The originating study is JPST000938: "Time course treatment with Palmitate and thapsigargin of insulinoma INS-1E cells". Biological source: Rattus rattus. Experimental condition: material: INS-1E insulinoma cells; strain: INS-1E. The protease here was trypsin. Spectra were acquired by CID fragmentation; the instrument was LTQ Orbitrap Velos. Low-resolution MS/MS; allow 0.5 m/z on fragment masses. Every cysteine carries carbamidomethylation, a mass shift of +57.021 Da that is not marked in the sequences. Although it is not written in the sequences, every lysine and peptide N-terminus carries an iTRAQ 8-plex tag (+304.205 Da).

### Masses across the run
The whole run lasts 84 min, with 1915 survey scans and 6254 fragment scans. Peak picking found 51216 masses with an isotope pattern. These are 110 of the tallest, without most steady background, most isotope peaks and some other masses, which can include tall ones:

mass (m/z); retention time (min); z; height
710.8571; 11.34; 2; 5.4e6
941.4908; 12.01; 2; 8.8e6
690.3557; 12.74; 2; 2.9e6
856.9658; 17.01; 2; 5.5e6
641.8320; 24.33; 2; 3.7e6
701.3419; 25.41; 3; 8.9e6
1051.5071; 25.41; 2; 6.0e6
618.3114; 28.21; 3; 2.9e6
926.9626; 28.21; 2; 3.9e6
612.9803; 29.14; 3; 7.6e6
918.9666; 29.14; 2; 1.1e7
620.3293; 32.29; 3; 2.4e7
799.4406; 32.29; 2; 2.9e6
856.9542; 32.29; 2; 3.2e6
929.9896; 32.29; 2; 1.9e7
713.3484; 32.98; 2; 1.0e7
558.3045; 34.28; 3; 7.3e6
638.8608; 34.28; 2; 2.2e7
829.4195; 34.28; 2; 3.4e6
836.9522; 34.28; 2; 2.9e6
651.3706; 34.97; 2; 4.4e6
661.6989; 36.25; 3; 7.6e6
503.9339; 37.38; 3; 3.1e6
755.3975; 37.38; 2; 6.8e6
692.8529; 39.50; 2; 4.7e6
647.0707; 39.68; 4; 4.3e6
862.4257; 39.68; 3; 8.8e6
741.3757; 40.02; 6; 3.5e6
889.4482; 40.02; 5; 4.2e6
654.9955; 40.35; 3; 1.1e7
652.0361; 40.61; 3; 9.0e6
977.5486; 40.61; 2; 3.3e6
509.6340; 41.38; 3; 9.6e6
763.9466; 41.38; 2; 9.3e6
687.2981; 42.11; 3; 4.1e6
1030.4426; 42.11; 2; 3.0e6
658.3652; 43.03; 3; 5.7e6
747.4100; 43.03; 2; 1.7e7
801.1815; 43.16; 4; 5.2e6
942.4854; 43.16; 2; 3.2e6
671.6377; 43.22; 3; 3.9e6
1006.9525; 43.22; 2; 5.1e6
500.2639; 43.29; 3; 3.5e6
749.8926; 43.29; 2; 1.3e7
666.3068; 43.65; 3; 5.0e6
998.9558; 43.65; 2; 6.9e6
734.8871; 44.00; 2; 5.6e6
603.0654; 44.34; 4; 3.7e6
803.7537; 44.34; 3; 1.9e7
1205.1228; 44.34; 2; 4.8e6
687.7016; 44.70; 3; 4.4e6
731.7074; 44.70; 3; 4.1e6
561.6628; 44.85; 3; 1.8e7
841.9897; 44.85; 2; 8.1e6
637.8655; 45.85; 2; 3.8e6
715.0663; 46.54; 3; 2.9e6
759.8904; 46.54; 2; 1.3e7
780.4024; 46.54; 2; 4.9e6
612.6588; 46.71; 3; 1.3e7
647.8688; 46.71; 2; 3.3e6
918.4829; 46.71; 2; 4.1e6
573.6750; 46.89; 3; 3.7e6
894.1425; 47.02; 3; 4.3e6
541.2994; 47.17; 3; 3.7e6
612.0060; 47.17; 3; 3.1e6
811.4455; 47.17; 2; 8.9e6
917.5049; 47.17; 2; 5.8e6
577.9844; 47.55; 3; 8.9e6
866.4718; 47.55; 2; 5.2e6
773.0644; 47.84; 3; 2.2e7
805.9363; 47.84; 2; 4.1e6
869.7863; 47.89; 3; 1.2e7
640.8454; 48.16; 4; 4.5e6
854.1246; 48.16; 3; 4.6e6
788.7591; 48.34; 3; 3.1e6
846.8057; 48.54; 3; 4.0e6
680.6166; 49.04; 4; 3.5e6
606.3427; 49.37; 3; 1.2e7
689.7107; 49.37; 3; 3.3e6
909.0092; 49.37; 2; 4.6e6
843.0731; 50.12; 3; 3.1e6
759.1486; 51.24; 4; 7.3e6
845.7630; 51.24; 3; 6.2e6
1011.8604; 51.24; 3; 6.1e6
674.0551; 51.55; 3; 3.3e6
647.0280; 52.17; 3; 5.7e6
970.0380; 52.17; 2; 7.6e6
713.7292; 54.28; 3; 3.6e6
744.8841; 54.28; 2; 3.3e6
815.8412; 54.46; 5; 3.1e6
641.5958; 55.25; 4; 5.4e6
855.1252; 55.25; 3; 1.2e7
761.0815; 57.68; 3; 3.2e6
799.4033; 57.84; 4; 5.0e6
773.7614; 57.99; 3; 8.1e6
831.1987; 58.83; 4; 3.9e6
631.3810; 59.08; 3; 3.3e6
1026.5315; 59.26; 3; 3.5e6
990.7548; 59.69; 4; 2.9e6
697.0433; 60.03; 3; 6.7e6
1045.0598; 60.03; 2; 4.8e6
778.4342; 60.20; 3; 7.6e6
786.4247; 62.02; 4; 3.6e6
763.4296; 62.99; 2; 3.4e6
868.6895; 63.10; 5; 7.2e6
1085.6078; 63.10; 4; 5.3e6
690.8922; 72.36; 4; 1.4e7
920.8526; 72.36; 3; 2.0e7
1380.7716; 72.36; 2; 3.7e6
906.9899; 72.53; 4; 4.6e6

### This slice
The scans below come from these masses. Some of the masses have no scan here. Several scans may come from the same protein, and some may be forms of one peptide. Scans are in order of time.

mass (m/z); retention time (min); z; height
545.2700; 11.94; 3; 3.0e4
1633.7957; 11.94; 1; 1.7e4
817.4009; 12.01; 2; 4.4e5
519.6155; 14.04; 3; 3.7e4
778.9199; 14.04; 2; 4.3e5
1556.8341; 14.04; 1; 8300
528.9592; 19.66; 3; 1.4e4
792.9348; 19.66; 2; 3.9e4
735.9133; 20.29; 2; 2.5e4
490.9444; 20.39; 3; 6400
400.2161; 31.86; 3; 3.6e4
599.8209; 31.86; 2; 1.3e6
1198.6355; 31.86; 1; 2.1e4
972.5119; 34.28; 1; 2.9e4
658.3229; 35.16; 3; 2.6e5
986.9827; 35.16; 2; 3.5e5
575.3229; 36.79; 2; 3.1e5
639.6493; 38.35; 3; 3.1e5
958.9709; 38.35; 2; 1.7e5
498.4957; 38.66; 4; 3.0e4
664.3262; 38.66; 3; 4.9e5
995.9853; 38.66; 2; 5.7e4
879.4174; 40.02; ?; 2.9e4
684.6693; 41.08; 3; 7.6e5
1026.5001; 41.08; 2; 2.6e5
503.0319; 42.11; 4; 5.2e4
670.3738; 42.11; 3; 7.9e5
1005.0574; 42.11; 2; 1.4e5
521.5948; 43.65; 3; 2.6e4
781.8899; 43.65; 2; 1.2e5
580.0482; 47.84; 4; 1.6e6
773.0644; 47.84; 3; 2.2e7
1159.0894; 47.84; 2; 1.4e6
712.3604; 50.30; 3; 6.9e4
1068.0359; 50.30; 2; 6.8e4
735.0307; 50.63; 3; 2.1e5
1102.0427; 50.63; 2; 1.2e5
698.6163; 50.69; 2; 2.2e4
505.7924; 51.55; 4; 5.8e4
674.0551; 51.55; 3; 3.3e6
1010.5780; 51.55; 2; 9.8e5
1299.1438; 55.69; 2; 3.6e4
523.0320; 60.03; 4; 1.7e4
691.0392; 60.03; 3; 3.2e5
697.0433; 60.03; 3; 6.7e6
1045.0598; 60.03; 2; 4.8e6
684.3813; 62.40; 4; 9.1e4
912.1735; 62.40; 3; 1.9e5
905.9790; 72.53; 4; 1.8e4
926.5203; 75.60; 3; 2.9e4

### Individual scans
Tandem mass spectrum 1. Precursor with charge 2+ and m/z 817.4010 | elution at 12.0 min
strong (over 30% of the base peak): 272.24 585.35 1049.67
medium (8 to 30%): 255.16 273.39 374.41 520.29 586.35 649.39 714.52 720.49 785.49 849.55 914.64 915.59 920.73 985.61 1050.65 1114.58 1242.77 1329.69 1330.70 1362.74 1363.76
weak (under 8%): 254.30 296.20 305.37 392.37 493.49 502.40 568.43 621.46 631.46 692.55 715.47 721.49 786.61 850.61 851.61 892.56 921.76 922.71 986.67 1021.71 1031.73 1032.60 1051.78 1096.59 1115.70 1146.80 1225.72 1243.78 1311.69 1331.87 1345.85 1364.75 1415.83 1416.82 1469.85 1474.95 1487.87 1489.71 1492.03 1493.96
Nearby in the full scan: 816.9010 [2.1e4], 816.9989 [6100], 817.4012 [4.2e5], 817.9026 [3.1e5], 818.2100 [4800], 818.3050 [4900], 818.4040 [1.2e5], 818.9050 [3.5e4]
Assignment: SQEAEAEPSEPR
Conf.: almost certain, 99%
From: Mannosidase beta like (Manbal, A0A8I5ZL12, Rattus norvegicus)
Interpreted peaks: y2-18 (254.30) | y2-17 (255.16) | y2 (272.24) | b1 (392.37) | y9^2 (493.49) | b2-18 (502.40) | b2 (520.29) | y5-17 (568.43) | y5 (585.35) | y5 iso1 (586.35) | a3 (621.46) | b3-18 (631.46) | b3 (649.39) | a4 (692.55) | y6 (714.52) | y6 iso1 (715.47) | b4 (720.49) | b4 iso1 (721.49) | y7 (785.49) | y7 iso1 (786.61) | b5 (849.55) | b5 iso1 (850.61) | a6 (892.56) | y8 (914.64) | y8 iso1 (915.59) | b6 (920.73) | b6 iso1 (921.76) | y9 (985.61) | y9 iso1 (986.67) | a7 (1021.71) | b7-18 (1031.73) | b7-17 (1032.60) | b7 (1049.67) | b7 iso1 (1050.65) | y10-18 (1096.59) | y10 (1114.58) | y10 iso1 (1115.70) | b8 (1146.80) | y11-17 (1225.72) | y11 (1242.77) | y11 iso1 (1243.78) | b10-17 (1345.85) | b10 (1362.74) | b10 iso1 (1363.76)

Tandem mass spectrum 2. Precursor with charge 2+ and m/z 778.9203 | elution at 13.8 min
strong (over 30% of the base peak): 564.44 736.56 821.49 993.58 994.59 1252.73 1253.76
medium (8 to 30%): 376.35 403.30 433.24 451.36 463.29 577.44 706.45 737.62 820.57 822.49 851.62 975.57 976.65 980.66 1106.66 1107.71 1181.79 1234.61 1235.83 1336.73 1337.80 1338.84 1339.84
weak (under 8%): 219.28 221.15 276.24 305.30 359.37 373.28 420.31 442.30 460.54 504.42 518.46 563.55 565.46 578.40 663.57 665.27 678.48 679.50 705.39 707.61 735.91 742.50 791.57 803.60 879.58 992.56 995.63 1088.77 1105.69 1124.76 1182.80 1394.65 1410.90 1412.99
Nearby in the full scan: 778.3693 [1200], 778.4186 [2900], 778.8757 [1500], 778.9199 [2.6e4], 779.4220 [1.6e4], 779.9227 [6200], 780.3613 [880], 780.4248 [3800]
Assignment: ASNEDGDIK
Conf.: almost certain, 99%
From: SUMO-activating enzyme subunit 2 (Uba2, B1WC32, Rattus norvegicus)
Interpreted peaks: b1 (376.35) | y1 (451.36) | b2 (463.29) | y2 (564.44) | y2 iso1 (565.46) | b3 (577.44) | b3 iso1 (578.40) | a4 (678.48) | y3 (679.50) | b4 (706.45) | b4 iso1 (707.61) | y4 (736.56) | y4 iso1 (737.62) | b5-18 (803.60) | b5 (821.49) | b5 iso1 (822.49) | y5 (851.62) | b7-18 (975.57) | y6 (980.66) | b7 (993.58) | b7 iso1 (994.59) | b8 (1106.66) | b8 iso1 (1107.71) | y8 (1181.79) | y8 iso1 (1182.80)

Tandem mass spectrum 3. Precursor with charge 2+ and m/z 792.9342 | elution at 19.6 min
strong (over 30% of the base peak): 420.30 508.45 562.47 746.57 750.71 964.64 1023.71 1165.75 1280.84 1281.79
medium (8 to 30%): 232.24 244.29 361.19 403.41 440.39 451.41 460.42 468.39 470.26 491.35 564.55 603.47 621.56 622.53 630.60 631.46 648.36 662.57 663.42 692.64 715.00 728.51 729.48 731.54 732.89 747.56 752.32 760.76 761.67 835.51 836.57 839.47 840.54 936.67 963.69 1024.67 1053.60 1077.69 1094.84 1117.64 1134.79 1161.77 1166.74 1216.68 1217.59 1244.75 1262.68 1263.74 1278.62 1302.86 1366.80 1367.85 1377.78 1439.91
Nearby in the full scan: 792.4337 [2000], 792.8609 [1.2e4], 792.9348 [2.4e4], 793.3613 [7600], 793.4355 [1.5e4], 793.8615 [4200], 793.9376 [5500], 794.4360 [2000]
Assignment: DAASGEEIGK
Conf.: almost certain, 99%
From: Thimet oligopeptidase (Thop1, P24155, Rattus norvegicus)
Interpreted peaks: b1 (420.30) | y5^2 (440.39) | y1 (451.41) | b2 (491.35) | y2 (508.45) | b3 (562.47) | y3-18 (603.47) | y3 (621.56) | y3 iso1 (622.53) | b4-18 (631.46) | y4 (750.71) | b6 (835.51) | b6 iso1 (836.57) | y6 (936.67) | b7 (964.64) | y7 (1023.71) | y7 iso1 (1024.67) | b8 (1077.69) | y8 (1094.84) | b9 (1134.79) | y9 (1165.75) | y9 iso1 (1166.74)

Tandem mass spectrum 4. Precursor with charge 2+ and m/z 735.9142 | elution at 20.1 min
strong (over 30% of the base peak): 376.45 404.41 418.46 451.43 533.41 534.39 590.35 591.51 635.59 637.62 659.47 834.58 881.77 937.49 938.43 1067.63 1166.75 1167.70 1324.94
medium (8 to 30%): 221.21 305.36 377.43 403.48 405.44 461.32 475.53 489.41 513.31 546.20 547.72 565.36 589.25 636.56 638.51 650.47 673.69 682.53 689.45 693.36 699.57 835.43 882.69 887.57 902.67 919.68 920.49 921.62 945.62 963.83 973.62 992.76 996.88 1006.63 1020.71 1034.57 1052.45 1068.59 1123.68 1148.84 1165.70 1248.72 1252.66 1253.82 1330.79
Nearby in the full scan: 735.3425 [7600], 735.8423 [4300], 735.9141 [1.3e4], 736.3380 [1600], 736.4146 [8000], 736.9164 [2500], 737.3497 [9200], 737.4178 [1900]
Assignment: VADEDSVK
Conf.: almost certain, 99%
From: Terminal nucleotidyltransferase 4B (Tent4b, A0ABK0LJG4, Rattus norvegicus)
Interpreted peaks: a1 (376.45) | b1 (404.41) | b1 iso1 (405.44) | y1 (451.43) | b2 (475.53) | b3 (590.35) | b3 iso1 (591.51) | y3 (637.62) | b5 (834.58) | b5 iso1 (835.43) | y5 (881.77) | y5 iso1 (882.69) | b6 (921.62) | y6 (996.88) | b7 (1020.71) | y7 (1067.63) | y7 iso1 (1068.59)

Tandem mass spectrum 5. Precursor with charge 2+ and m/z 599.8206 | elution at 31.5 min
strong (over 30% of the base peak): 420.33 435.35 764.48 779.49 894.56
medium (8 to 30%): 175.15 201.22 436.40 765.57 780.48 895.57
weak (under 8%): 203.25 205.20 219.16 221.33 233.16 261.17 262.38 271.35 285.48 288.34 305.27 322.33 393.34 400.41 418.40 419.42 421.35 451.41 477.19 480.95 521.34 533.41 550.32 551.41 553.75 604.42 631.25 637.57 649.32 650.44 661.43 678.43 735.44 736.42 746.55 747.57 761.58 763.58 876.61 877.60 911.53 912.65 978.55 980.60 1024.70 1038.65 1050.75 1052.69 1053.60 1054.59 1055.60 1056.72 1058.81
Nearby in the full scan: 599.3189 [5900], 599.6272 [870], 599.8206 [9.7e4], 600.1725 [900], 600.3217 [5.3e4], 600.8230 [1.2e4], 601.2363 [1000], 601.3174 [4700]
Assignment: DTQDFIR
Conf.: almost certain, 99%
From: Dystonin (Dst, A0A8I5ZQD4, Rattus norvegicus)
Interpreted peaks: y1 (175.15) | y2 (288.34) | y3-17 (418.40) | b1 (420.33) | b1 iso1 (421.35) | y3 (435.35) | y3 iso1 (436.40) | b2 (521.34) | y4 (550.32) | y4 iso1 (551.41) | y5-17 (661.43) | y5 (678.43) | a4 (736.42) | b4 (764.48) | b4 iso1 (765.57) | y6 (779.49) | y6 iso1 (780.48) | b5-17 (894.56) | b5-17 iso1 (895.57) | b5 (911.53) | b5 iso1 (912.65) | b6 (1024.70)

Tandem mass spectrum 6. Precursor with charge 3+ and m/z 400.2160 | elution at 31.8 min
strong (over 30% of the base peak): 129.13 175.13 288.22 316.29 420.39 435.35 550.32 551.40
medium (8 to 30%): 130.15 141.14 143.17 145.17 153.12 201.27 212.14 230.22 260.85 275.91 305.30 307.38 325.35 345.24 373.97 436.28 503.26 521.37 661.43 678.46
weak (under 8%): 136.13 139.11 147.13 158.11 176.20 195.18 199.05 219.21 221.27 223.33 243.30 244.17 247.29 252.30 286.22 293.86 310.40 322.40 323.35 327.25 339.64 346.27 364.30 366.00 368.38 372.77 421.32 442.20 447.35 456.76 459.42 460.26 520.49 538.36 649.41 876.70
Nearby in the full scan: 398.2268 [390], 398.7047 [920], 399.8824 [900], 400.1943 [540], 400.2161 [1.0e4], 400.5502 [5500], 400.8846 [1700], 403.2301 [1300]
Same neutral mass as scan 5, at another charge and at about the same time. Shared peaks include scan 5's b1, b2, y1, y2, y3, y4 and y5.
Assignment: DTQDFIR
Conf.: almost certain, 99%
From: Dystonin (Dst, A0A8I5ZQD4, Rattus norvegicus)
Interpreted peaks: y1-17 (158.11) | y1 (175.13) | y4^2 (275.91) | y2 (288.22) | b3^2 (325.35) | y5^2 (339.64) | b4-18^2 (373.97) | b1 (420.39) | b1 iso1 (421.32) | y3 (435.35) | y3 iso1 (436.28) | b2-18 (503.26) | b2 (521.37) | y4 (550.32) | y4 iso1 (551.40) | b3 (649.41) | y5 (678.46)

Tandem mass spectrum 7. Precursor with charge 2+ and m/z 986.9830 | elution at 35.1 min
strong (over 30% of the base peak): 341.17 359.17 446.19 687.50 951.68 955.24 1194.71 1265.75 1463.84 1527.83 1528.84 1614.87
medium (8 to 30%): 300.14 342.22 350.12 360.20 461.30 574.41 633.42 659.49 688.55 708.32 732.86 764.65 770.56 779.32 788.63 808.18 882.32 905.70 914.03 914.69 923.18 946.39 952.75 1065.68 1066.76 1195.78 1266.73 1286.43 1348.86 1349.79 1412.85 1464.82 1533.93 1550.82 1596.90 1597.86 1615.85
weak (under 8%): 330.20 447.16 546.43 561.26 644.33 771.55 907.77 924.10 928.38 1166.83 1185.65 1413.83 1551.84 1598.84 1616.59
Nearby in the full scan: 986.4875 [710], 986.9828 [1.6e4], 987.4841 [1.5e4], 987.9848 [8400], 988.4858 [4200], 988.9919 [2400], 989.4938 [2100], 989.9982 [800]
Assignment: RIITYNEAM[Oxidation]DSPDQ
Conf.: almost certain, 99%
From: Nuclear FMR1 interacting protein 2 (Nufip2, A0ABK0LC18, Rattus norvegicus)
Interpreted peaks: y3-18 (341.17) | y3 (359.17) | y3 iso1 (360.20) | y4 (446.19) | y4 iso1 (447.16) | b1 (461.30) | a2 (546.43) | y5 (561.26) | b2 (574.41) | b8^2 (633.42) | a3 (659.49) | b3 (687.50) | b3 iso1 (688.55) | y6 (708.32) | b10^2 (764.65) | b4-18 (770.56) | y7 (779.32) | b4 (788.63) | b11^2 (808.18) | b13^2 (914.03) | b5 (951.68) | b5 iso1 (952.75) | b6 (1065.68) | b6 iso1 (1066.76) | a7 (1166.83) | y10 (1185.65) | b7 (1194.71) | b7 iso1 (1195.78) | b8 (1265.75) | b8 iso1 (1266.73) | y11 (1286.43) | b9 (1412.85) | b9 iso1 (1413.83) | b10 (1527.83) | b10 iso1 (1528.84) | b11-18 (1596.90) | b11 (1614.87) | b11 iso1 (1615.85)

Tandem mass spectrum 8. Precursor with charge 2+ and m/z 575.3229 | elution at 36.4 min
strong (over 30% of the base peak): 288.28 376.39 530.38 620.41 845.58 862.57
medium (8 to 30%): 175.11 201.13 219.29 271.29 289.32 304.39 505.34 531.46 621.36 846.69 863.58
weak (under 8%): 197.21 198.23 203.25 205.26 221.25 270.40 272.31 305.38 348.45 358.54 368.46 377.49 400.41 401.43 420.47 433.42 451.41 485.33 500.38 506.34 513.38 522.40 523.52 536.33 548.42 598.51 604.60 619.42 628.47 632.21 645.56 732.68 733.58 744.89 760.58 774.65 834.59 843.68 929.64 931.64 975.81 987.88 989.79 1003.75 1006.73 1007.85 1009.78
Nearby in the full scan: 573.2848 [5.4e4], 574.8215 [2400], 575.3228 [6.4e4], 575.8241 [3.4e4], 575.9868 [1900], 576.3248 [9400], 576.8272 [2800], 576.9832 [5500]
Assignment: AEDLELR
Conf.: almost certain, 99%
From: EH domain binding protein 1 (Ehbp1, F1LVX2, Rattus norvegicus)
Interpreted peaks: y1 (175.11) | y2-18 (270.40) | y2-17 (271.29) | y2 (288.28) | a1 (348.45) | b1 (376.39) | b1 iso1 (377.49) | y3-17 (400.41) | b2 (505.34) | b2 iso1 (506.34) | y4-17 (513.38) | y4 (530.38) | y4 iso1 (531.46) | b3 (620.41) | b3 iso1 (621.36) | y5-17 (628.47) | y5 (645.56) | b4 (733.58) | y6 (774.65) | b5 (862.57) | b5 iso1 (863.58) | b6 (975.81)

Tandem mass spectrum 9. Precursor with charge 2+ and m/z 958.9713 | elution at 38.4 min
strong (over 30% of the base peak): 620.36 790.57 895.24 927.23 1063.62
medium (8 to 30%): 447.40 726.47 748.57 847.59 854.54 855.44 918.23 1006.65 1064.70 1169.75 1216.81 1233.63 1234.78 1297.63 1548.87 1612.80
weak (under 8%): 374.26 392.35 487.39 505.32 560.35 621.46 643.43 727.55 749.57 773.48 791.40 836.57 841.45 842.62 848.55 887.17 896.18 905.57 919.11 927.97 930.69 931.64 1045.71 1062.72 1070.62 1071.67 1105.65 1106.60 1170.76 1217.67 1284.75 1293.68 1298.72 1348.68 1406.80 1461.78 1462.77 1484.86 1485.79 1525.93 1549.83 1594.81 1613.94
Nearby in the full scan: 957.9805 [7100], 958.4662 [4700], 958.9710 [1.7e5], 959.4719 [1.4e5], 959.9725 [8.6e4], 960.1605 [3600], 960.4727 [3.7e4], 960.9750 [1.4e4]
Assignment: SLDQVTDM[Oxidation]M[Oxidation]IANSR
Conf.: almost certain, 99%
From: Par-6 (Partitioning defective 6) homolog beta (C. elegans) (Predicted) (Pard6b, A6JXM9, Rattus norvegicus)
Interpreted peaks: b1 (392.35) | y4 (447.40) | b2-18 (487.39) | b2 (505.32) | y5 (560.35) | b3 (620.36) | b3 iso1 (621.46) | b4 (748.57) | b4 iso1 (749.57) | y7-18 (836.57) | b5 (847.59) | b5 iso1 (848.55) | y7 (854.54) | y7 iso1 (855.44) | b6-18 (930.69) | b7-18 (1045.71) | b7 (1063.62) | b7 iso1 (1064.70) | y9 (1070.62) | y9 iso1 (1071.67) | y10 (1169.75) | y10 iso1 (1170.76) | y11 (1297.63) | y11 iso1 (1298.72) | y13 (1525.93)

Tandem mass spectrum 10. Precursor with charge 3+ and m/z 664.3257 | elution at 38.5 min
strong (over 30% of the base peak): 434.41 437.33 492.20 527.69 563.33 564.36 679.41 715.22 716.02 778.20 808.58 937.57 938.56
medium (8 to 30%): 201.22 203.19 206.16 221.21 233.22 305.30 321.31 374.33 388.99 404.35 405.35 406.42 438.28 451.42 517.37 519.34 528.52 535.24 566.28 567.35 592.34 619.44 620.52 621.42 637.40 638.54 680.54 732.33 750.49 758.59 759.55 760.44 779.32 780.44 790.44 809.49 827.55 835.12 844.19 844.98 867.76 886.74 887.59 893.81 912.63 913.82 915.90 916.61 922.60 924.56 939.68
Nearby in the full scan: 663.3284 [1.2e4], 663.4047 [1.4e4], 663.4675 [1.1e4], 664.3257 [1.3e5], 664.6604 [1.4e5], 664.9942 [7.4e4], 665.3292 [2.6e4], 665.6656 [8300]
Assignment: EEGRYDEEIEVYR
Conf.: almost certain, 99%
From: Transmembrane protein 201 (Tmem201, D3ZBW3, Rattus norvegicus)
Interpreted peaks: b4^2 (388.99) | b1 (434.41) | y3 (437.33) | y3 iso1 (438.28) | b6^2 (527.69) | b2 (563.33) | b2 iso1 (564.36) | y4 (566.28) | b7^2 or a3 (592.34) | y5 (679.41) | y5 iso1 (680.54) | y11^2 (715.22) | b10^2 (778.20) | y6 (808.58) | y6 iso1 (809.49) | b11^2 (827.55) | y7 (937.57) | y7 iso1 (938.56)

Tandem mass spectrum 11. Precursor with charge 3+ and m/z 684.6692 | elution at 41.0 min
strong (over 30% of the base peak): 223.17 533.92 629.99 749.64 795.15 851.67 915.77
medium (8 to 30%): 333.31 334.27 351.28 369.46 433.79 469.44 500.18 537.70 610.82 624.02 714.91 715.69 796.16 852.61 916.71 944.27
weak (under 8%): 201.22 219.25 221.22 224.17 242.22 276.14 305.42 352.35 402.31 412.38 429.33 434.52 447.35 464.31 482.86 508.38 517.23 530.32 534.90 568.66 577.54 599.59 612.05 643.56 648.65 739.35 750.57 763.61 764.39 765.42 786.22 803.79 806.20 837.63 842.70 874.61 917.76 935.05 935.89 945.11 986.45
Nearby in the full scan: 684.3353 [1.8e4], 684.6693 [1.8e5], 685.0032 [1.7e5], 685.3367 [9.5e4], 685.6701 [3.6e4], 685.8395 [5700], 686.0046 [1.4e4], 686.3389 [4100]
Assignment: KEAESCDCLQGF
Conf.: almost certain, 99%
From: Tubulin beta-4B chain (Tubb4b, Q6P9T8, Rattus norvegicus) (or a close relative)
Interpreted peaks: y2 (223.17) | y3-18 (333.31) | y3 (351.28) | y3 iso1 (352.35) | b1^2 (369.46) | b2^2 (433.79) | y4 (464.31) | b3^2 (469.44) | b4^2 (533.92) | b7^2 (714.91) | y6 (739.35) | b8^2 (795.15) | b9^2 (851.67) | b10^2 (915.77) | b11^2 (944.27) | y8 (986.45)

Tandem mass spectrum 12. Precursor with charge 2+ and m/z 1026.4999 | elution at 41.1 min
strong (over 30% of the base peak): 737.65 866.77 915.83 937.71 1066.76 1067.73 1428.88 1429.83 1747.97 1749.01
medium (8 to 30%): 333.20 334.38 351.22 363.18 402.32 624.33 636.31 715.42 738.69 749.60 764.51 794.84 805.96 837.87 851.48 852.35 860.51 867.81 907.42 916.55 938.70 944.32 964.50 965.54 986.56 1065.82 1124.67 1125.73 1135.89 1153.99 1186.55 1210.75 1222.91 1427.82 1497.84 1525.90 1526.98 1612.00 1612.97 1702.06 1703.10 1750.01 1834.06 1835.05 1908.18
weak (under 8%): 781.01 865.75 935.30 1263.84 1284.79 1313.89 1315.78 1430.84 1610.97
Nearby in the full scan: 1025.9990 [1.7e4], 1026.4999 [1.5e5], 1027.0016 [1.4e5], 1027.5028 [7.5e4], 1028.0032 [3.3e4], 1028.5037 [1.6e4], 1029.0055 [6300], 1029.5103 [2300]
Same neutral mass as scan 11, in a different charge state and at about the same time. Shared peaks include that scan's b10^2, b11^2, y3 and y8.
Assignment: KEAESCDCLQGF
Conf.: almost certain, 99%
From: Tubulin beta-4B chain (Tubb4b, Q6P9T8, Rattus norvegicus) (or a close relative)
Interpreted peaks: y3-18 (333.20) | y3 (351.22) | y5 (624.33) | b1 (737.65) | b1 iso1 (738.69) | b2 (866.77) | b2 iso1 (867.81) | b10^2 (915.83) | b11-18^2 (935.30) | b3 (937.71) | b3 iso1 (938.70) | b11^2 (944.32) | y8 (986.56) | b4 (1066.76) | b4 iso1 (1067.73) | b5-18 (1135.89) | y10 (1186.55) | b6 (1313.89) | y11 (1315.78) | b7 (1428.88) | b7 iso1 (1429.83) | b9 (1702.06) | b9 iso1 (1703.10)

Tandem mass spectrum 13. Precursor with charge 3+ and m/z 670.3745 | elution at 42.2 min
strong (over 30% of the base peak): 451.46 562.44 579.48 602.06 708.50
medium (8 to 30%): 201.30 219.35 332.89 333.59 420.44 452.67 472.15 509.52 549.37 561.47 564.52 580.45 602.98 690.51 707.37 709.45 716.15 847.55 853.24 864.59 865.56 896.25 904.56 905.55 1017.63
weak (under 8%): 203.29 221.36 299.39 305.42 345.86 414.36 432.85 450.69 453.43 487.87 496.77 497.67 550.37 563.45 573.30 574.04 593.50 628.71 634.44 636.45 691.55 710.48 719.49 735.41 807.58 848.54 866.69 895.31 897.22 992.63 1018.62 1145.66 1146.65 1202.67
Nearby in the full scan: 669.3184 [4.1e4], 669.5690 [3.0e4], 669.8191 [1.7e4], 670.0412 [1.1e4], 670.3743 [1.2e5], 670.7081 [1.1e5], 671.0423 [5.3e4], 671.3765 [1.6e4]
Assignment: DELGQGLQGVEQK
Conf.: almost certain, 99%
From: Cytoskeleton-associated protein 4 (Ckap4, D3ZH41, Rattus norvegicus)
Interpreted peaks: b1 (420.44) | y5^2 (432.85) | y1 (451.46) | y6-18^2 (487.87) | b7^2 (509.52) | b2 (549.37) | b2 iso1 (550.37) | y2-18 (561.47) | y2-17 (562.44) | y2-17 iso1 (563.45) | b8-18^2 (564.52) | y2 (579.48) | y2 iso1 (580.45) | b9^2 (602.06) | a3 (634.44) | y3-18 (690.51) | y3-18 iso1 (691.55) | y3 (708.50) | y3 iso1 (709.45) | b11^2 (716.15) | b4 (719.49) | y4 (807.58) | b5 (847.55) | b5 iso1 (848.54) | y5 (864.59) | y5 iso1 (865.56) | b6 (904.56) | b6 iso1 (905.55) | y6 (992.63) | b7 (1017.63) | b7 iso1 (1018.62) | b8 (1145.66) | b8 iso1 (1146.65) | b9 (1202.67)

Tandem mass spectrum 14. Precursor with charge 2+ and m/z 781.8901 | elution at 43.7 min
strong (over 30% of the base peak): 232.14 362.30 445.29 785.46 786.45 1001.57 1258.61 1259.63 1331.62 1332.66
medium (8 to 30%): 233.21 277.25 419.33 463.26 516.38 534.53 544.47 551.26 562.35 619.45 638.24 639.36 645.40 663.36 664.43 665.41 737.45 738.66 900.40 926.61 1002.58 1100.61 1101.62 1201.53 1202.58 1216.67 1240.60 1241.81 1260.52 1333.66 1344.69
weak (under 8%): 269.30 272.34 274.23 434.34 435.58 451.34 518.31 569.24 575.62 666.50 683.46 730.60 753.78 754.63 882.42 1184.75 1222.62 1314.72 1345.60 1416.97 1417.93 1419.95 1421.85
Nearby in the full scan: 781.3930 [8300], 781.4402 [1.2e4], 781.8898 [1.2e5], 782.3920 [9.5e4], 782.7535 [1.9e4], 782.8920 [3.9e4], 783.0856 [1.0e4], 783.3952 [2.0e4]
Assignment: GTVTDFSGFDGR
Conf.: almost certain, 99%
From: Annexin A5 (Anxa5, P14668, Rattus norvegicus)
Interpreted peaks: y2 (232.14) | b1 (362.30) | b2-18 (445.29) | b2 (463.26) | b3-18 (544.47) | y5 (551.26) | b3 (562.35) | y6 (638.24) | y6 iso1 (639.36) | b4-18 (645.40) | b4 (663.36) | y7 (785.46) | y7 iso1 (786.45) | y8-18 (882.42) | y8 (900.40) | y9 (1001.57) | y9 iso1 (1002.58) | y10 (1100.61) | y11 (1201.53) | y11 iso1 (1202.58) | b9 (1216.67) | b10 (1331.62) | b10 iso1 (1332.66)

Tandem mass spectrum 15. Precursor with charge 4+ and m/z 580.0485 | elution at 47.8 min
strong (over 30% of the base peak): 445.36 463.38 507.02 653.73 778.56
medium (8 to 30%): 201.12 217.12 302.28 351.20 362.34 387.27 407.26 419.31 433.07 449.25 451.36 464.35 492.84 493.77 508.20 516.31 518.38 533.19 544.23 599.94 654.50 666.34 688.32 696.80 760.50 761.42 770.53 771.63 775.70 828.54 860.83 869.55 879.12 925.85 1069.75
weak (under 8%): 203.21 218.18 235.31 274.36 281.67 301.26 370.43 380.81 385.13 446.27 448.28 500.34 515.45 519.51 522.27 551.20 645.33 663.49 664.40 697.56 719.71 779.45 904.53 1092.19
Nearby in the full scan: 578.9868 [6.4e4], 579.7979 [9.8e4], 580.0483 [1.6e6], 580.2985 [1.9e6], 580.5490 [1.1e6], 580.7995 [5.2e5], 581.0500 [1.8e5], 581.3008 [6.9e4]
Against scan 14, this peptide measures about 754.40 Da heavier. Recurring here: that scan's b1, b2 and b4.
Assignment: GTVTDFSGFDGRADAEVLR
Conf.: almost certain, 99%
From: Annexin A5 (Anxa5, P14668, Rattus norvegicus)
Interpreted peaks: b1 (362.34) | y3 or y7^2 (387.27) | b2-18 (445.36) | b2-18 iso1 (446.27) | b2 (463.38) | b2 iso1 (464.35) | b7^2 (507.02) | y4 (516.31) | b9-18^2 (599.94) | y12^2 (653.73) | b4 (663.49) | b10^2 (666.34) | y13^2 (696.80) | b5-18 (760.50) | y14^2 (770.53) | b5 (778.56) | b5 iso1 (779.45) | y16-18^2 (869.55) | b8 (1069.75)

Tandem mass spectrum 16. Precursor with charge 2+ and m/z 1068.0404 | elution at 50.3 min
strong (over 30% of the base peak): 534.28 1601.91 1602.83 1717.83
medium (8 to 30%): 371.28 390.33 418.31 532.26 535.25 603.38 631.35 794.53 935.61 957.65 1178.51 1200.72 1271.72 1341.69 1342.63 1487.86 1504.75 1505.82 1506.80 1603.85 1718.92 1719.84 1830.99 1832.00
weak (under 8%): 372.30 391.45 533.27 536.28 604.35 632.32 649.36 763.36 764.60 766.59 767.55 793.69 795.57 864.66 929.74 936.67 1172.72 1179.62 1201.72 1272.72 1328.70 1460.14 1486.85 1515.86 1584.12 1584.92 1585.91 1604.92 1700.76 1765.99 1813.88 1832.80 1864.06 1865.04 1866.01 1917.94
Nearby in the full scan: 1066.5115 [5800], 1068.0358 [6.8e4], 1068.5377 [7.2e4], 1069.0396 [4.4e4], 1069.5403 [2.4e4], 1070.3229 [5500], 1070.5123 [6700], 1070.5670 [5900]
Assignment: INVYYNEATGGN[Deamidated]YVPR
Conf.: almost certain, 99%
From: a variant or close relative of Tubulin beta-4B chain (Tubb4b, Q6P9T8, Rattus norvegicus)
Interpreted peaks: y3 (371.28) | y3 iso1 (372.30) | a1 (390.33) | b1 (418.31) | b2 (532.26) | b2 iso1 (533.27) | y4 (534.28) | y4 iso1 (535.25) | a3 (603.38) | b3 or y5-18 (631.35) | y5 (649.36) | y7 (763.36) | a4 (766.59) | b4 (794.53) | b4 iso1 (795.57) | y8 (864.66) | a5 (929.74) | y9 (935.61) | y9 iso1 (936.67) | b5 (957.65) | a7 (1172.72) | y11 (1178.51) | y11 iso1 (1179.62) | b7 (1200.72) | b7 iso1 (1201.72) | b8 (1271.72) | b8 iso1 (1272.72) | y12 (1341.69) | y12 iso1 (1342.63) | b11 (1486.85) | y13 (1504.75) | y13 iso1 (1505.82) | b12-17 (1584.92) | b12 (1601.91) | b12 iso1 (1602.83) | y15-17 (1700.76) | y15 (1717.83) | y15 iso1 (1718.92) | b14 (1864.06) | b14 iso1 (1865.04)

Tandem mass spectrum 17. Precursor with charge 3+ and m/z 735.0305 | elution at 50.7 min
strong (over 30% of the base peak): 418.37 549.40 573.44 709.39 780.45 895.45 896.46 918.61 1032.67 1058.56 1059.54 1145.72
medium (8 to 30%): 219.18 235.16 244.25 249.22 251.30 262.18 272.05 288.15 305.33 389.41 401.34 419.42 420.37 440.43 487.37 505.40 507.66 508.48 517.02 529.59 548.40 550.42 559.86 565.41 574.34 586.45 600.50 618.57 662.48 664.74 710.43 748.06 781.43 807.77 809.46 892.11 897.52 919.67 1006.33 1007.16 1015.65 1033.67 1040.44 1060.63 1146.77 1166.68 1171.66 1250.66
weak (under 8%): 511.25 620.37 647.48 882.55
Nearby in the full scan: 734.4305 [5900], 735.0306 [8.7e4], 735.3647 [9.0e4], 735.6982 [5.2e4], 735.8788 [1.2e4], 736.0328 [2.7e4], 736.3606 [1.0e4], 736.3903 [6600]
Assignment: LSLDGQNIYN[Deamidated]ACCTLR
Conf.: almost certain, 98%
From: Polypyrimidine tract-binding protein 1 (Ptbp1, Q00438, Rattus norvegicus)
Interpreted peaks: y2 (288.15) | y3 (389.41) | b1 (418.37) | b1 iso1 (419.42) | b2-18 (487.37) | b2 (505.40) | y4 (549.40) | b8^2 (573.44) | y9^2 (586.45) | b3-18 (600.50) | b3 (618.57) | y5 (709.39) | y5 iso1 (710.43) | b11^2 (748.06) | y6 (780.45) | y6 iso1 (781.43) | y7 (895.45) | y7 iso1 (896.46) | b6 (918.61) | b6 iso1 (919.67) | b7 (1032.67) | b7 iso1 (1033.67) | y8 (1058.56) | y8 iso1 (1059.54) | b8 (1145.72) | b8 iso1 (1146.77) | y9 (1171.66)

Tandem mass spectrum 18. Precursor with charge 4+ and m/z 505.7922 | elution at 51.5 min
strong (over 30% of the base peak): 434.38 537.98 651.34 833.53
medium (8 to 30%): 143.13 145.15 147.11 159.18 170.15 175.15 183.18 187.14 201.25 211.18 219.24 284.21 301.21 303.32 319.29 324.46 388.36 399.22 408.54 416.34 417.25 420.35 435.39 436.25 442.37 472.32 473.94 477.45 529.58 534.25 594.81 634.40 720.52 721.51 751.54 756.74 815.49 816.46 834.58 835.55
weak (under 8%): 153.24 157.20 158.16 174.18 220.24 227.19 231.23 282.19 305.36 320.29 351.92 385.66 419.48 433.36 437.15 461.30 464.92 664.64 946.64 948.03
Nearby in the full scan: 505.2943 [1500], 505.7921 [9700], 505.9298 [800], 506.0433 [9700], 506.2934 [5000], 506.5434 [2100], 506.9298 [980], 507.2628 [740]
Assignment: DNGELLPILKGEN
Conf.: almost certain, 99%
From: Glutaredoxin-3 (Glrx3, Q9JLZ1, Rattus norvegicus)
Interpreted peaks: y3-18 (301.21) | y3 (319.29) | b1 (420.35) | b6-18^2 (464.92) | b6^2 (473.94) | b2 (534.25) | y7^2 (537.98) | y8^2 (594.81) | y9^2 (651.34) | b4 (720.52) | b4 iso1 (721.51) | y4 (751.54) | b5-18 (815.49) | b5-17 (816.46) | b5 (833.53) | b5 iso1 (834.58) | b6 (946.64)

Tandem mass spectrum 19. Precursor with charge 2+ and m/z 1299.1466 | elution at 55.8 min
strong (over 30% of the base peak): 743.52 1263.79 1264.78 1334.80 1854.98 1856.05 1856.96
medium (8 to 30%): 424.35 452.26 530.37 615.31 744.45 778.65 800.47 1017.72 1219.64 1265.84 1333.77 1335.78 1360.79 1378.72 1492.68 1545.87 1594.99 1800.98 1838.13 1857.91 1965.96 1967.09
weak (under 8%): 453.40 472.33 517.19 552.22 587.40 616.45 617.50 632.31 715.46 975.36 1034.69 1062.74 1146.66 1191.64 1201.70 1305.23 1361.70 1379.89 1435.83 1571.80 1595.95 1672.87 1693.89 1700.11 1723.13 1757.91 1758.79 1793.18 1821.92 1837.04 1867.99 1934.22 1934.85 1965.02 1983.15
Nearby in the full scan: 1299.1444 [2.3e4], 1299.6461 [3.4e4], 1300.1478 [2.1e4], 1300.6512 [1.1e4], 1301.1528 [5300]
Assignment: FYQPYSEDTQQQIIRETF
Conf.: almost certain, 99%
From: Adaptor related protein complex 3 subunit sigma 1 (Ap3s1, G3V9Y9, Rattus norvegicus)
Interpreted peaks: a1 (424.35) | b1 (452.26) | b1 iso1 (453.40) | y4 (552.22) | a2 (587.40) | b2 (615.31) | b2 iso1 (616.45) | a3 (715.46) | b3 (743.52) | b3 iso1 (744.45) | y6 (778.65) | y8-17 (1017.72) | y8 (1034.69) | a6 (1062.74) | a7 (1191.64) | b7-18 (1201.70) | b7 (1219.64) | y10 (1263.79) | y10 iso1 (1264.78) | b8 (1334.80) | b8 iso1 (1335.78) | y11-18 (1360.79) | y11 (1378.72) | y11 iso1 (1379.89) | b9 (1435.83) | b10-18 (1545.87) | y13 (1594.99) | y13 iso1 (1595.95) | y14 (1757.91) | y15-18 (1837.04) | y15 (1854.98) | y15 iso1 (1856.05) | y16-18 (1965.02) | y16-17 (1965.96) | y16-17 iso1 (1967.09) | y16 (1983.15)

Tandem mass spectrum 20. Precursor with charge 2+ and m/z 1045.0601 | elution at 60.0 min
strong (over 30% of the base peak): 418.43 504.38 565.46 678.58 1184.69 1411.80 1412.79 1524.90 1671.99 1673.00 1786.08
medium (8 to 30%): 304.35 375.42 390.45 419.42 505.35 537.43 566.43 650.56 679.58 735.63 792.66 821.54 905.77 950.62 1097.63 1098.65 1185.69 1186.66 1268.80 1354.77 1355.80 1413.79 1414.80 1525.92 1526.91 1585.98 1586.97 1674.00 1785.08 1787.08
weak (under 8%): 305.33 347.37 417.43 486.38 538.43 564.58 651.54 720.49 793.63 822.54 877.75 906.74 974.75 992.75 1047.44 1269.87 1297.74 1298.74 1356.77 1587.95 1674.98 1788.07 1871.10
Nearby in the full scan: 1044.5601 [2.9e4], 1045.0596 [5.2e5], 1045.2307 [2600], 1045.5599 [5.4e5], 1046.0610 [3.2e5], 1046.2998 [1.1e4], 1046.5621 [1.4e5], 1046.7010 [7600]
Assignment: LFIGGLSFETTDESLR
Conf.: almost certain, 99%
From: Heterogeneous nuclear ribonucleoprotein A1 (Hnrnpa1, P04256, Rattus norvegicus)
Interpreted peaks: y3 (375.42) | a1 (390.45) | b1 (418.43) | b1 iso1 (419.42) | y4-18 (486.38) | y4 (504.38) | y4 iso1 (505.35) | a2 (537.43) | b2 (565.46) | b2 iso1 (566.43) | a3 (650.56) | b3 (678.58) | b3 iso1 (679.58) | y6 (720.49) | b4 (735.63) | b5 (792.66) | b5 iso1 (793.63) | y7 (821.54) | y7 iso1 (822.54) | a6 (877.75) | b6 (905.77) | b6 iso1 (906.74) | y8 (950.62) | b7-18 (974.75) | b7 (992.75) | y9 (1097.63) | y9 iso1 (1098.65) | y10 (1184.69) | y10 iso1 (1185.69) | b9 (1268.80) | b9 iso1 (1269.87) | y11 (1297.74) | y11 iso1 (1298.74) | y12 (1354.77) | y12 iso1 (1355.80) | y13 (1411.80) | y13 iso1 (1412.79) | y14 (1524.90) | y14 iso1 (1525.92) | b12 (1585.98) | b12 iso1 (1586.97) | y15 (1671.99) | y15 iso1 (1673.00)

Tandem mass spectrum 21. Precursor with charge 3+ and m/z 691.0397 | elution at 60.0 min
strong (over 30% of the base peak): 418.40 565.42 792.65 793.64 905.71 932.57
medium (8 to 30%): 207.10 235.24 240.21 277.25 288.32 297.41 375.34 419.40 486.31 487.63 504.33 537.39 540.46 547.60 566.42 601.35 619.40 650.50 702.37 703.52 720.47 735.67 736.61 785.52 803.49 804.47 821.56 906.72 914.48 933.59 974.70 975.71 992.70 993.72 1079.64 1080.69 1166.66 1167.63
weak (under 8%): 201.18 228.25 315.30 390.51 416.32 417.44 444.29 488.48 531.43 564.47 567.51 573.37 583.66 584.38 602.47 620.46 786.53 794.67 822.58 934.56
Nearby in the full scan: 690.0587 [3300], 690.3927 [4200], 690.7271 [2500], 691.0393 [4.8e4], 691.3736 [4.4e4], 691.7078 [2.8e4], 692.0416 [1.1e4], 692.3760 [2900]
Assignment: no confident match

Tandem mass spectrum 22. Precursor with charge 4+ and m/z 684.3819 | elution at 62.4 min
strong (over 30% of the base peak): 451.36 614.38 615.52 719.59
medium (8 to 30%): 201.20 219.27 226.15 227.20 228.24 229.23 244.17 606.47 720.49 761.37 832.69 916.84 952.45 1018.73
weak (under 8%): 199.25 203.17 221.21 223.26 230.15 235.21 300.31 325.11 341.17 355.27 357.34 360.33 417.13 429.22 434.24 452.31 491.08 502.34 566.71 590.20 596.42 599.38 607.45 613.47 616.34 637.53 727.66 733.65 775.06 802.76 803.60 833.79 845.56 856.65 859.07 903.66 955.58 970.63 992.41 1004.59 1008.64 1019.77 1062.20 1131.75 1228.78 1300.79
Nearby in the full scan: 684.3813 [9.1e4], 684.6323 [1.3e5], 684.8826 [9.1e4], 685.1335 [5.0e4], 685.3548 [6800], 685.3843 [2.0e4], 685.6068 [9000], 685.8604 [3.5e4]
Assignment: TTVLLADINDFGTVNEIYK
Conf.: almost certain, 99%
From: 2-iminobutanoate/2-iminopropanoate deaminase (Rida, P52759, Rattus norvegicus)
Interpreted peaks: y1^2 (226.15) | y1 (451.36) | y1 iso1 (452.31) | y2-18 (596.42) | b3 (606.47) | b3 iso1 (607.45) | y2 (614.38) | y2 iso1 (615.52) | b4 (719.59) | b4 iso1 (720.49) | y3 (727.66) | b5 (832.69) | b5 iso1 (833.79) | y4 (856.65) | y12^2 (859.07) | b6 (903.66) | y13^2 (916.84) | y14^2 (952.45) | y5 (970.63) | b16^2 (1004.59) | y15^2 (1008.64) | b7 (1018.73) | b7 iso1 (1019.77) | b8 (1131.75) | b9-17 (1228.78)

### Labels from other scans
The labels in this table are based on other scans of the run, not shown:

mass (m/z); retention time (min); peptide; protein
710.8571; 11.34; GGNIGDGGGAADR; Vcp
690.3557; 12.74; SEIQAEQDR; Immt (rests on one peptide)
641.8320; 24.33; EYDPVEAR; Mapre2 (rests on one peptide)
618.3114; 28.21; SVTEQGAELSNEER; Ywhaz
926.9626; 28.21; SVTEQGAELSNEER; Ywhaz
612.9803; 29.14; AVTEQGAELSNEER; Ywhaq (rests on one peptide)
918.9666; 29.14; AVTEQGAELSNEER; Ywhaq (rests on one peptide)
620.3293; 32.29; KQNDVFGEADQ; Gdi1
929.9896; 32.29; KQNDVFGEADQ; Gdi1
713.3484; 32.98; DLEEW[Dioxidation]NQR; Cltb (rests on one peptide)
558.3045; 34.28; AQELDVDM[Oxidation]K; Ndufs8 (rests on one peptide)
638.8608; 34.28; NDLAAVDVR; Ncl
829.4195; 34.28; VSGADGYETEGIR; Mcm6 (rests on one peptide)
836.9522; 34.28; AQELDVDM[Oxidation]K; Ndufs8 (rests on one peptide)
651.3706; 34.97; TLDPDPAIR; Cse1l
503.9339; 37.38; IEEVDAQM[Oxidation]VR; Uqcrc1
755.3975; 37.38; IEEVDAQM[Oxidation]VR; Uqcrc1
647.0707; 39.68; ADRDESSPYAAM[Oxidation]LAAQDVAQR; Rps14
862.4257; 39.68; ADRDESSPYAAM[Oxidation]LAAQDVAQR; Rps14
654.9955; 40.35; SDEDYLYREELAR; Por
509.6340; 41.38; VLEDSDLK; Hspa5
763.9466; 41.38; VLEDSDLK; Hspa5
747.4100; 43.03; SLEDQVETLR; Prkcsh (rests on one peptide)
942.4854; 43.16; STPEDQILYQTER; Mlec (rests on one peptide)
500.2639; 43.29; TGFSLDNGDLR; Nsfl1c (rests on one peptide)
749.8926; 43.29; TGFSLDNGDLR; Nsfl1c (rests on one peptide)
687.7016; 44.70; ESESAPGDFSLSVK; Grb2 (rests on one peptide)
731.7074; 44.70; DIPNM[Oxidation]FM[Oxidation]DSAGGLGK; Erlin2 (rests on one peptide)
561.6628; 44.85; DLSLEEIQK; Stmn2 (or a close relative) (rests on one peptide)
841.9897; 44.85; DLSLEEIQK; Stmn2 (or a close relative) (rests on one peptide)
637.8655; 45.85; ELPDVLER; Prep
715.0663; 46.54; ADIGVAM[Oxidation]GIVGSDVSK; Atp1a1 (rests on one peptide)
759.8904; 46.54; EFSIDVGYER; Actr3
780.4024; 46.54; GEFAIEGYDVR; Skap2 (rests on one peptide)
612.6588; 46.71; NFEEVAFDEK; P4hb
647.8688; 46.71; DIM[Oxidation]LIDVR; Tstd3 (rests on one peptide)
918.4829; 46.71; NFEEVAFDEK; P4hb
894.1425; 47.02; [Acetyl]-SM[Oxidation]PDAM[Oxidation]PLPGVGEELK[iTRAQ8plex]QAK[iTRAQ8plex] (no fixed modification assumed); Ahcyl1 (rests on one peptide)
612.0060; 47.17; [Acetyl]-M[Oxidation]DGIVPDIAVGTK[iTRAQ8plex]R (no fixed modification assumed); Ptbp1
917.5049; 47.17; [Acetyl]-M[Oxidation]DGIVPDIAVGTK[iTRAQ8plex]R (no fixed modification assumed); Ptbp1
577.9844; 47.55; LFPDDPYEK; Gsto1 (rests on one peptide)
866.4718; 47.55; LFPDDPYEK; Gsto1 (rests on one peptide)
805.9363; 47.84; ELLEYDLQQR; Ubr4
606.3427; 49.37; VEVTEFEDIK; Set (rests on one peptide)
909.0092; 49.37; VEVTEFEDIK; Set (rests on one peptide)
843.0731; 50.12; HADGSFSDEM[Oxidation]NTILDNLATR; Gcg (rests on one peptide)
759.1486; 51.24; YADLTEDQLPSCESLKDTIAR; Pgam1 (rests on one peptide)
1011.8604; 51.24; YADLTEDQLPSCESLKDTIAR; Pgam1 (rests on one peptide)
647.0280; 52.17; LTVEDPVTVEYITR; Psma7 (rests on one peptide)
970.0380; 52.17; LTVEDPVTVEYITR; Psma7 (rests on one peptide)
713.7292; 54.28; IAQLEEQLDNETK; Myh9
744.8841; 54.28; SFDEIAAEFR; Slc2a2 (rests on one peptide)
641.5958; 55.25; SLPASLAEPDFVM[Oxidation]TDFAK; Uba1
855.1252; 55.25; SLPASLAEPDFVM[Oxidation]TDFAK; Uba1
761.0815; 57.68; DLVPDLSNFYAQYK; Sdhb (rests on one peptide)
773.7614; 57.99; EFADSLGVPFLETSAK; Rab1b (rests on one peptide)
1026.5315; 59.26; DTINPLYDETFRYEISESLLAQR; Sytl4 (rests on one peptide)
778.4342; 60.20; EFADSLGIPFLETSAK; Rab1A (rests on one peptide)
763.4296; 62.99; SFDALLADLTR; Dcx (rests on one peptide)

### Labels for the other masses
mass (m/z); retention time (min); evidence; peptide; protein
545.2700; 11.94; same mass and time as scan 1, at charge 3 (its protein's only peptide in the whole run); SQEAEAEPSEPR; Manbal (rests on one peptide)
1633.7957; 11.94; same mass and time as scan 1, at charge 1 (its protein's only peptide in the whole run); SQEAEAEPSEPR; Manbal (rests on one peptide)
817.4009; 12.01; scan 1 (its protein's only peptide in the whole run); SQEAEAEPSEPR; Manbal (rests on one peptide)
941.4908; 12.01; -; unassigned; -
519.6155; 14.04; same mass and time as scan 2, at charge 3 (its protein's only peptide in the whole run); ASNEDGDIK; Uba2 (rests on one peptide)
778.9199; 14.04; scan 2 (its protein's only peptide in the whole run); ASNEDGDIK; Uba2 (rests on one peptide)
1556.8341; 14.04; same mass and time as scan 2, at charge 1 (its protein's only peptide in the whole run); ASNEDGDIK; Uba2 (rests on one peptide)
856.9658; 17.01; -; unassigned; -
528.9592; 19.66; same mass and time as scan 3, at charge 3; DAASGEEIGK; Thop1
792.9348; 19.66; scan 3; DAASGEEIGK; Thop1
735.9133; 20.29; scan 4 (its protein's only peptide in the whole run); VADEDSVK; Tent4b (rests on one peptide)
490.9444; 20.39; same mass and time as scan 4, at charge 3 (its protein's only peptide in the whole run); VADEDSVK; Tent4b (rests on one peptide)
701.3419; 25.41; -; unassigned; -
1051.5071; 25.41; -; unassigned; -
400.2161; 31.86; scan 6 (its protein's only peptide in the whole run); DTQDFIR; Dst (rests on one peptide)
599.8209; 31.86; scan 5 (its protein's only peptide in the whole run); DTQDFIR; Dst (rests on one peptide)
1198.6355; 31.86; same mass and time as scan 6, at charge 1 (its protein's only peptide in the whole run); DTQDFIR; Dst (rests on one peptide)
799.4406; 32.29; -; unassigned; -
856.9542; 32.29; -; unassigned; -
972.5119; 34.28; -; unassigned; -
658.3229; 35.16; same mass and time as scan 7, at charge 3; RIITYNEAM[Oxidation]DSPDQ; Nufip2
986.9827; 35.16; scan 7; RIITYNEAM[Oxidation]DSPDQ; Nufip2
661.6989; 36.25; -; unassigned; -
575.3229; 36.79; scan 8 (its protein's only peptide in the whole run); AEDLELR; Ehbp1 (rests on one peptide)
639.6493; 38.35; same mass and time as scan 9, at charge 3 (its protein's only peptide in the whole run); SLDQVTDM[Oxidation]M[Oxidation]IANSR; Pard6b (rests on one peptide)
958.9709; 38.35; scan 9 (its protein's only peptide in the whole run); SLDQVTDM[Oxidation]M[Oxidation]IANSR; Pard6b (rests on one peptide)
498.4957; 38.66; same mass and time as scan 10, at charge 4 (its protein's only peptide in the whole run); EEGRYDEEIEVYR; Tmem201 (rests on one peptide)
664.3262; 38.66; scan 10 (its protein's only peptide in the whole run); EEGRYDEEIEVYR; Tmem201 (rests on one peptide)
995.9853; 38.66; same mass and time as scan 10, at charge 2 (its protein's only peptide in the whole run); EEGRYDEEIEVYR; Tmem201 (rests on one peptide)
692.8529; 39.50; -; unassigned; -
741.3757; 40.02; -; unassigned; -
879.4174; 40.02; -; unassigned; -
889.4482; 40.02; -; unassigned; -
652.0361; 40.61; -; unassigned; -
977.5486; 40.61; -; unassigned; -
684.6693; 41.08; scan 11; KEAESCDCLQGF; Tubb4b (or a close relative)
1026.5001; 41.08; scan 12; KEAESCDCLQGF; Tubb4b (or a close relative)
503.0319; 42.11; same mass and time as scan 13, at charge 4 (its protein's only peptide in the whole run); DELGQGLQGVEQK; Ckap4 (rests on one peptide)
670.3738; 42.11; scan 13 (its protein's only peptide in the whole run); DELGQGLQGVEQK; Ckap4 (rests on one peptide)
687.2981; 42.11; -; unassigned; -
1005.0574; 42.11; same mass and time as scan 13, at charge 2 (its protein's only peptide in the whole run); DELGQGLQGVEQK; Ckap4 (rests on one peptide)
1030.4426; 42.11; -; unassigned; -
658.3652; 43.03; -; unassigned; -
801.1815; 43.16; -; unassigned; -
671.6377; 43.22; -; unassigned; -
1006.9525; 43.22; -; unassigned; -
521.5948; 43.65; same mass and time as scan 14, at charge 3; GTVTDFSGFDGR; Anxa5
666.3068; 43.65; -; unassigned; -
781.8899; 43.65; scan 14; GTVTDFSGFDGR; Anxa5
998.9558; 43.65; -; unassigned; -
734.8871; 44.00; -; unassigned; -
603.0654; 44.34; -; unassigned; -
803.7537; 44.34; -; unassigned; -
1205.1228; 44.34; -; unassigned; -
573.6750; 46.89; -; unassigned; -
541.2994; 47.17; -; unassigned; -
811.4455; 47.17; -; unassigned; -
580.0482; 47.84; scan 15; GTVTDFSGFDGRADAEVLR; Anxa5
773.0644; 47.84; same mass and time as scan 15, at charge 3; GTVTDFSGFDGRADAEVLR; Anxa5
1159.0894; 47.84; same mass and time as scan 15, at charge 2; GTVTDFSGFDGRADAEVLR; Anxa5
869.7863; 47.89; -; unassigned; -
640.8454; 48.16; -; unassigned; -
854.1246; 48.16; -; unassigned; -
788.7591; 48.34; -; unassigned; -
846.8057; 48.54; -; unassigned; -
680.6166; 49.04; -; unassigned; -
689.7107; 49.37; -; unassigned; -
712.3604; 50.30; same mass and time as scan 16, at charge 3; INVYYNEATGGN[Deamidated]YVPR; a variant or close relative of Tubb4b
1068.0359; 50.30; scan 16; INVYYNEATGGN[Deamidated]YVPR; a variant or close relative of Tubb4b
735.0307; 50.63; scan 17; LSLDGQNIYN[Deamidated]ACCTLR; Ptbp1
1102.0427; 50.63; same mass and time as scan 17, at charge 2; LSLDGQNIYN[Deamidated]ACCTLR; Ptbp1
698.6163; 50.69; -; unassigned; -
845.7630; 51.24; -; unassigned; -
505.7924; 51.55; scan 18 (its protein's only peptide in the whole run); DNGELLPILKGEN; Glrx3 (rests on one peptide)
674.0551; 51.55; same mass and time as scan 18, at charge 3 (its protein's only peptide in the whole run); DNGELLPILKGEN; Glrx3 (rests on one peptide)
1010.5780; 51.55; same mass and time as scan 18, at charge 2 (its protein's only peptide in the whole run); DNGELLPILKGEN; Glrx3 (rests on one peptide)
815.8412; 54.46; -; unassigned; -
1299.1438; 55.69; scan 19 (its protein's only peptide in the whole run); FYQPYSEDTQQQIIRETF; Ap3s1 (rests on one peptide)
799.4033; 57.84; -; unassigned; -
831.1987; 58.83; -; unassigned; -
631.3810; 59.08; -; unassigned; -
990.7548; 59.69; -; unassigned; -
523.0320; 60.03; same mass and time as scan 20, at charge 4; LFIGGLSFETTDESLR; Hnrnpa1
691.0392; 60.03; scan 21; unassigned; -
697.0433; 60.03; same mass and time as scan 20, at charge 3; LFIGGLSFETTDESLR; Hnrnpa1
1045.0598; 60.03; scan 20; LFIGGLSFETTDESLR; Hnrnpa1
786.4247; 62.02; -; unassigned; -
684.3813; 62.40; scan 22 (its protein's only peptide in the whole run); TTVLLADINDFGTVNEIYK; Rida (rests on one peptide)
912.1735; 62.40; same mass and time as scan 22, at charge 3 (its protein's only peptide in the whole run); TTVLLADINDFGTVNEIYK; Rida (rests on one peptide)
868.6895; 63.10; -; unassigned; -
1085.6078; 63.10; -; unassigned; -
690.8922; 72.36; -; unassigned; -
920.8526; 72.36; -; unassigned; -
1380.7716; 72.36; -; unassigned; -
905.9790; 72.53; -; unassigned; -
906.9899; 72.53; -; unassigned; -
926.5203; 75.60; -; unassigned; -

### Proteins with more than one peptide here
- Scans 11, 12 and 16: 2 peptides of Tubulin beta-4B chain (Tubb4b, Q6P9T8, Rattus norvegicus) or of its close relatives.
- Scans 14 and 15: 2 peptides of Annexin A5 (Anxa5, P14668, Rattus norvegicus). These scans cover residues 5-23 of its 319 residues.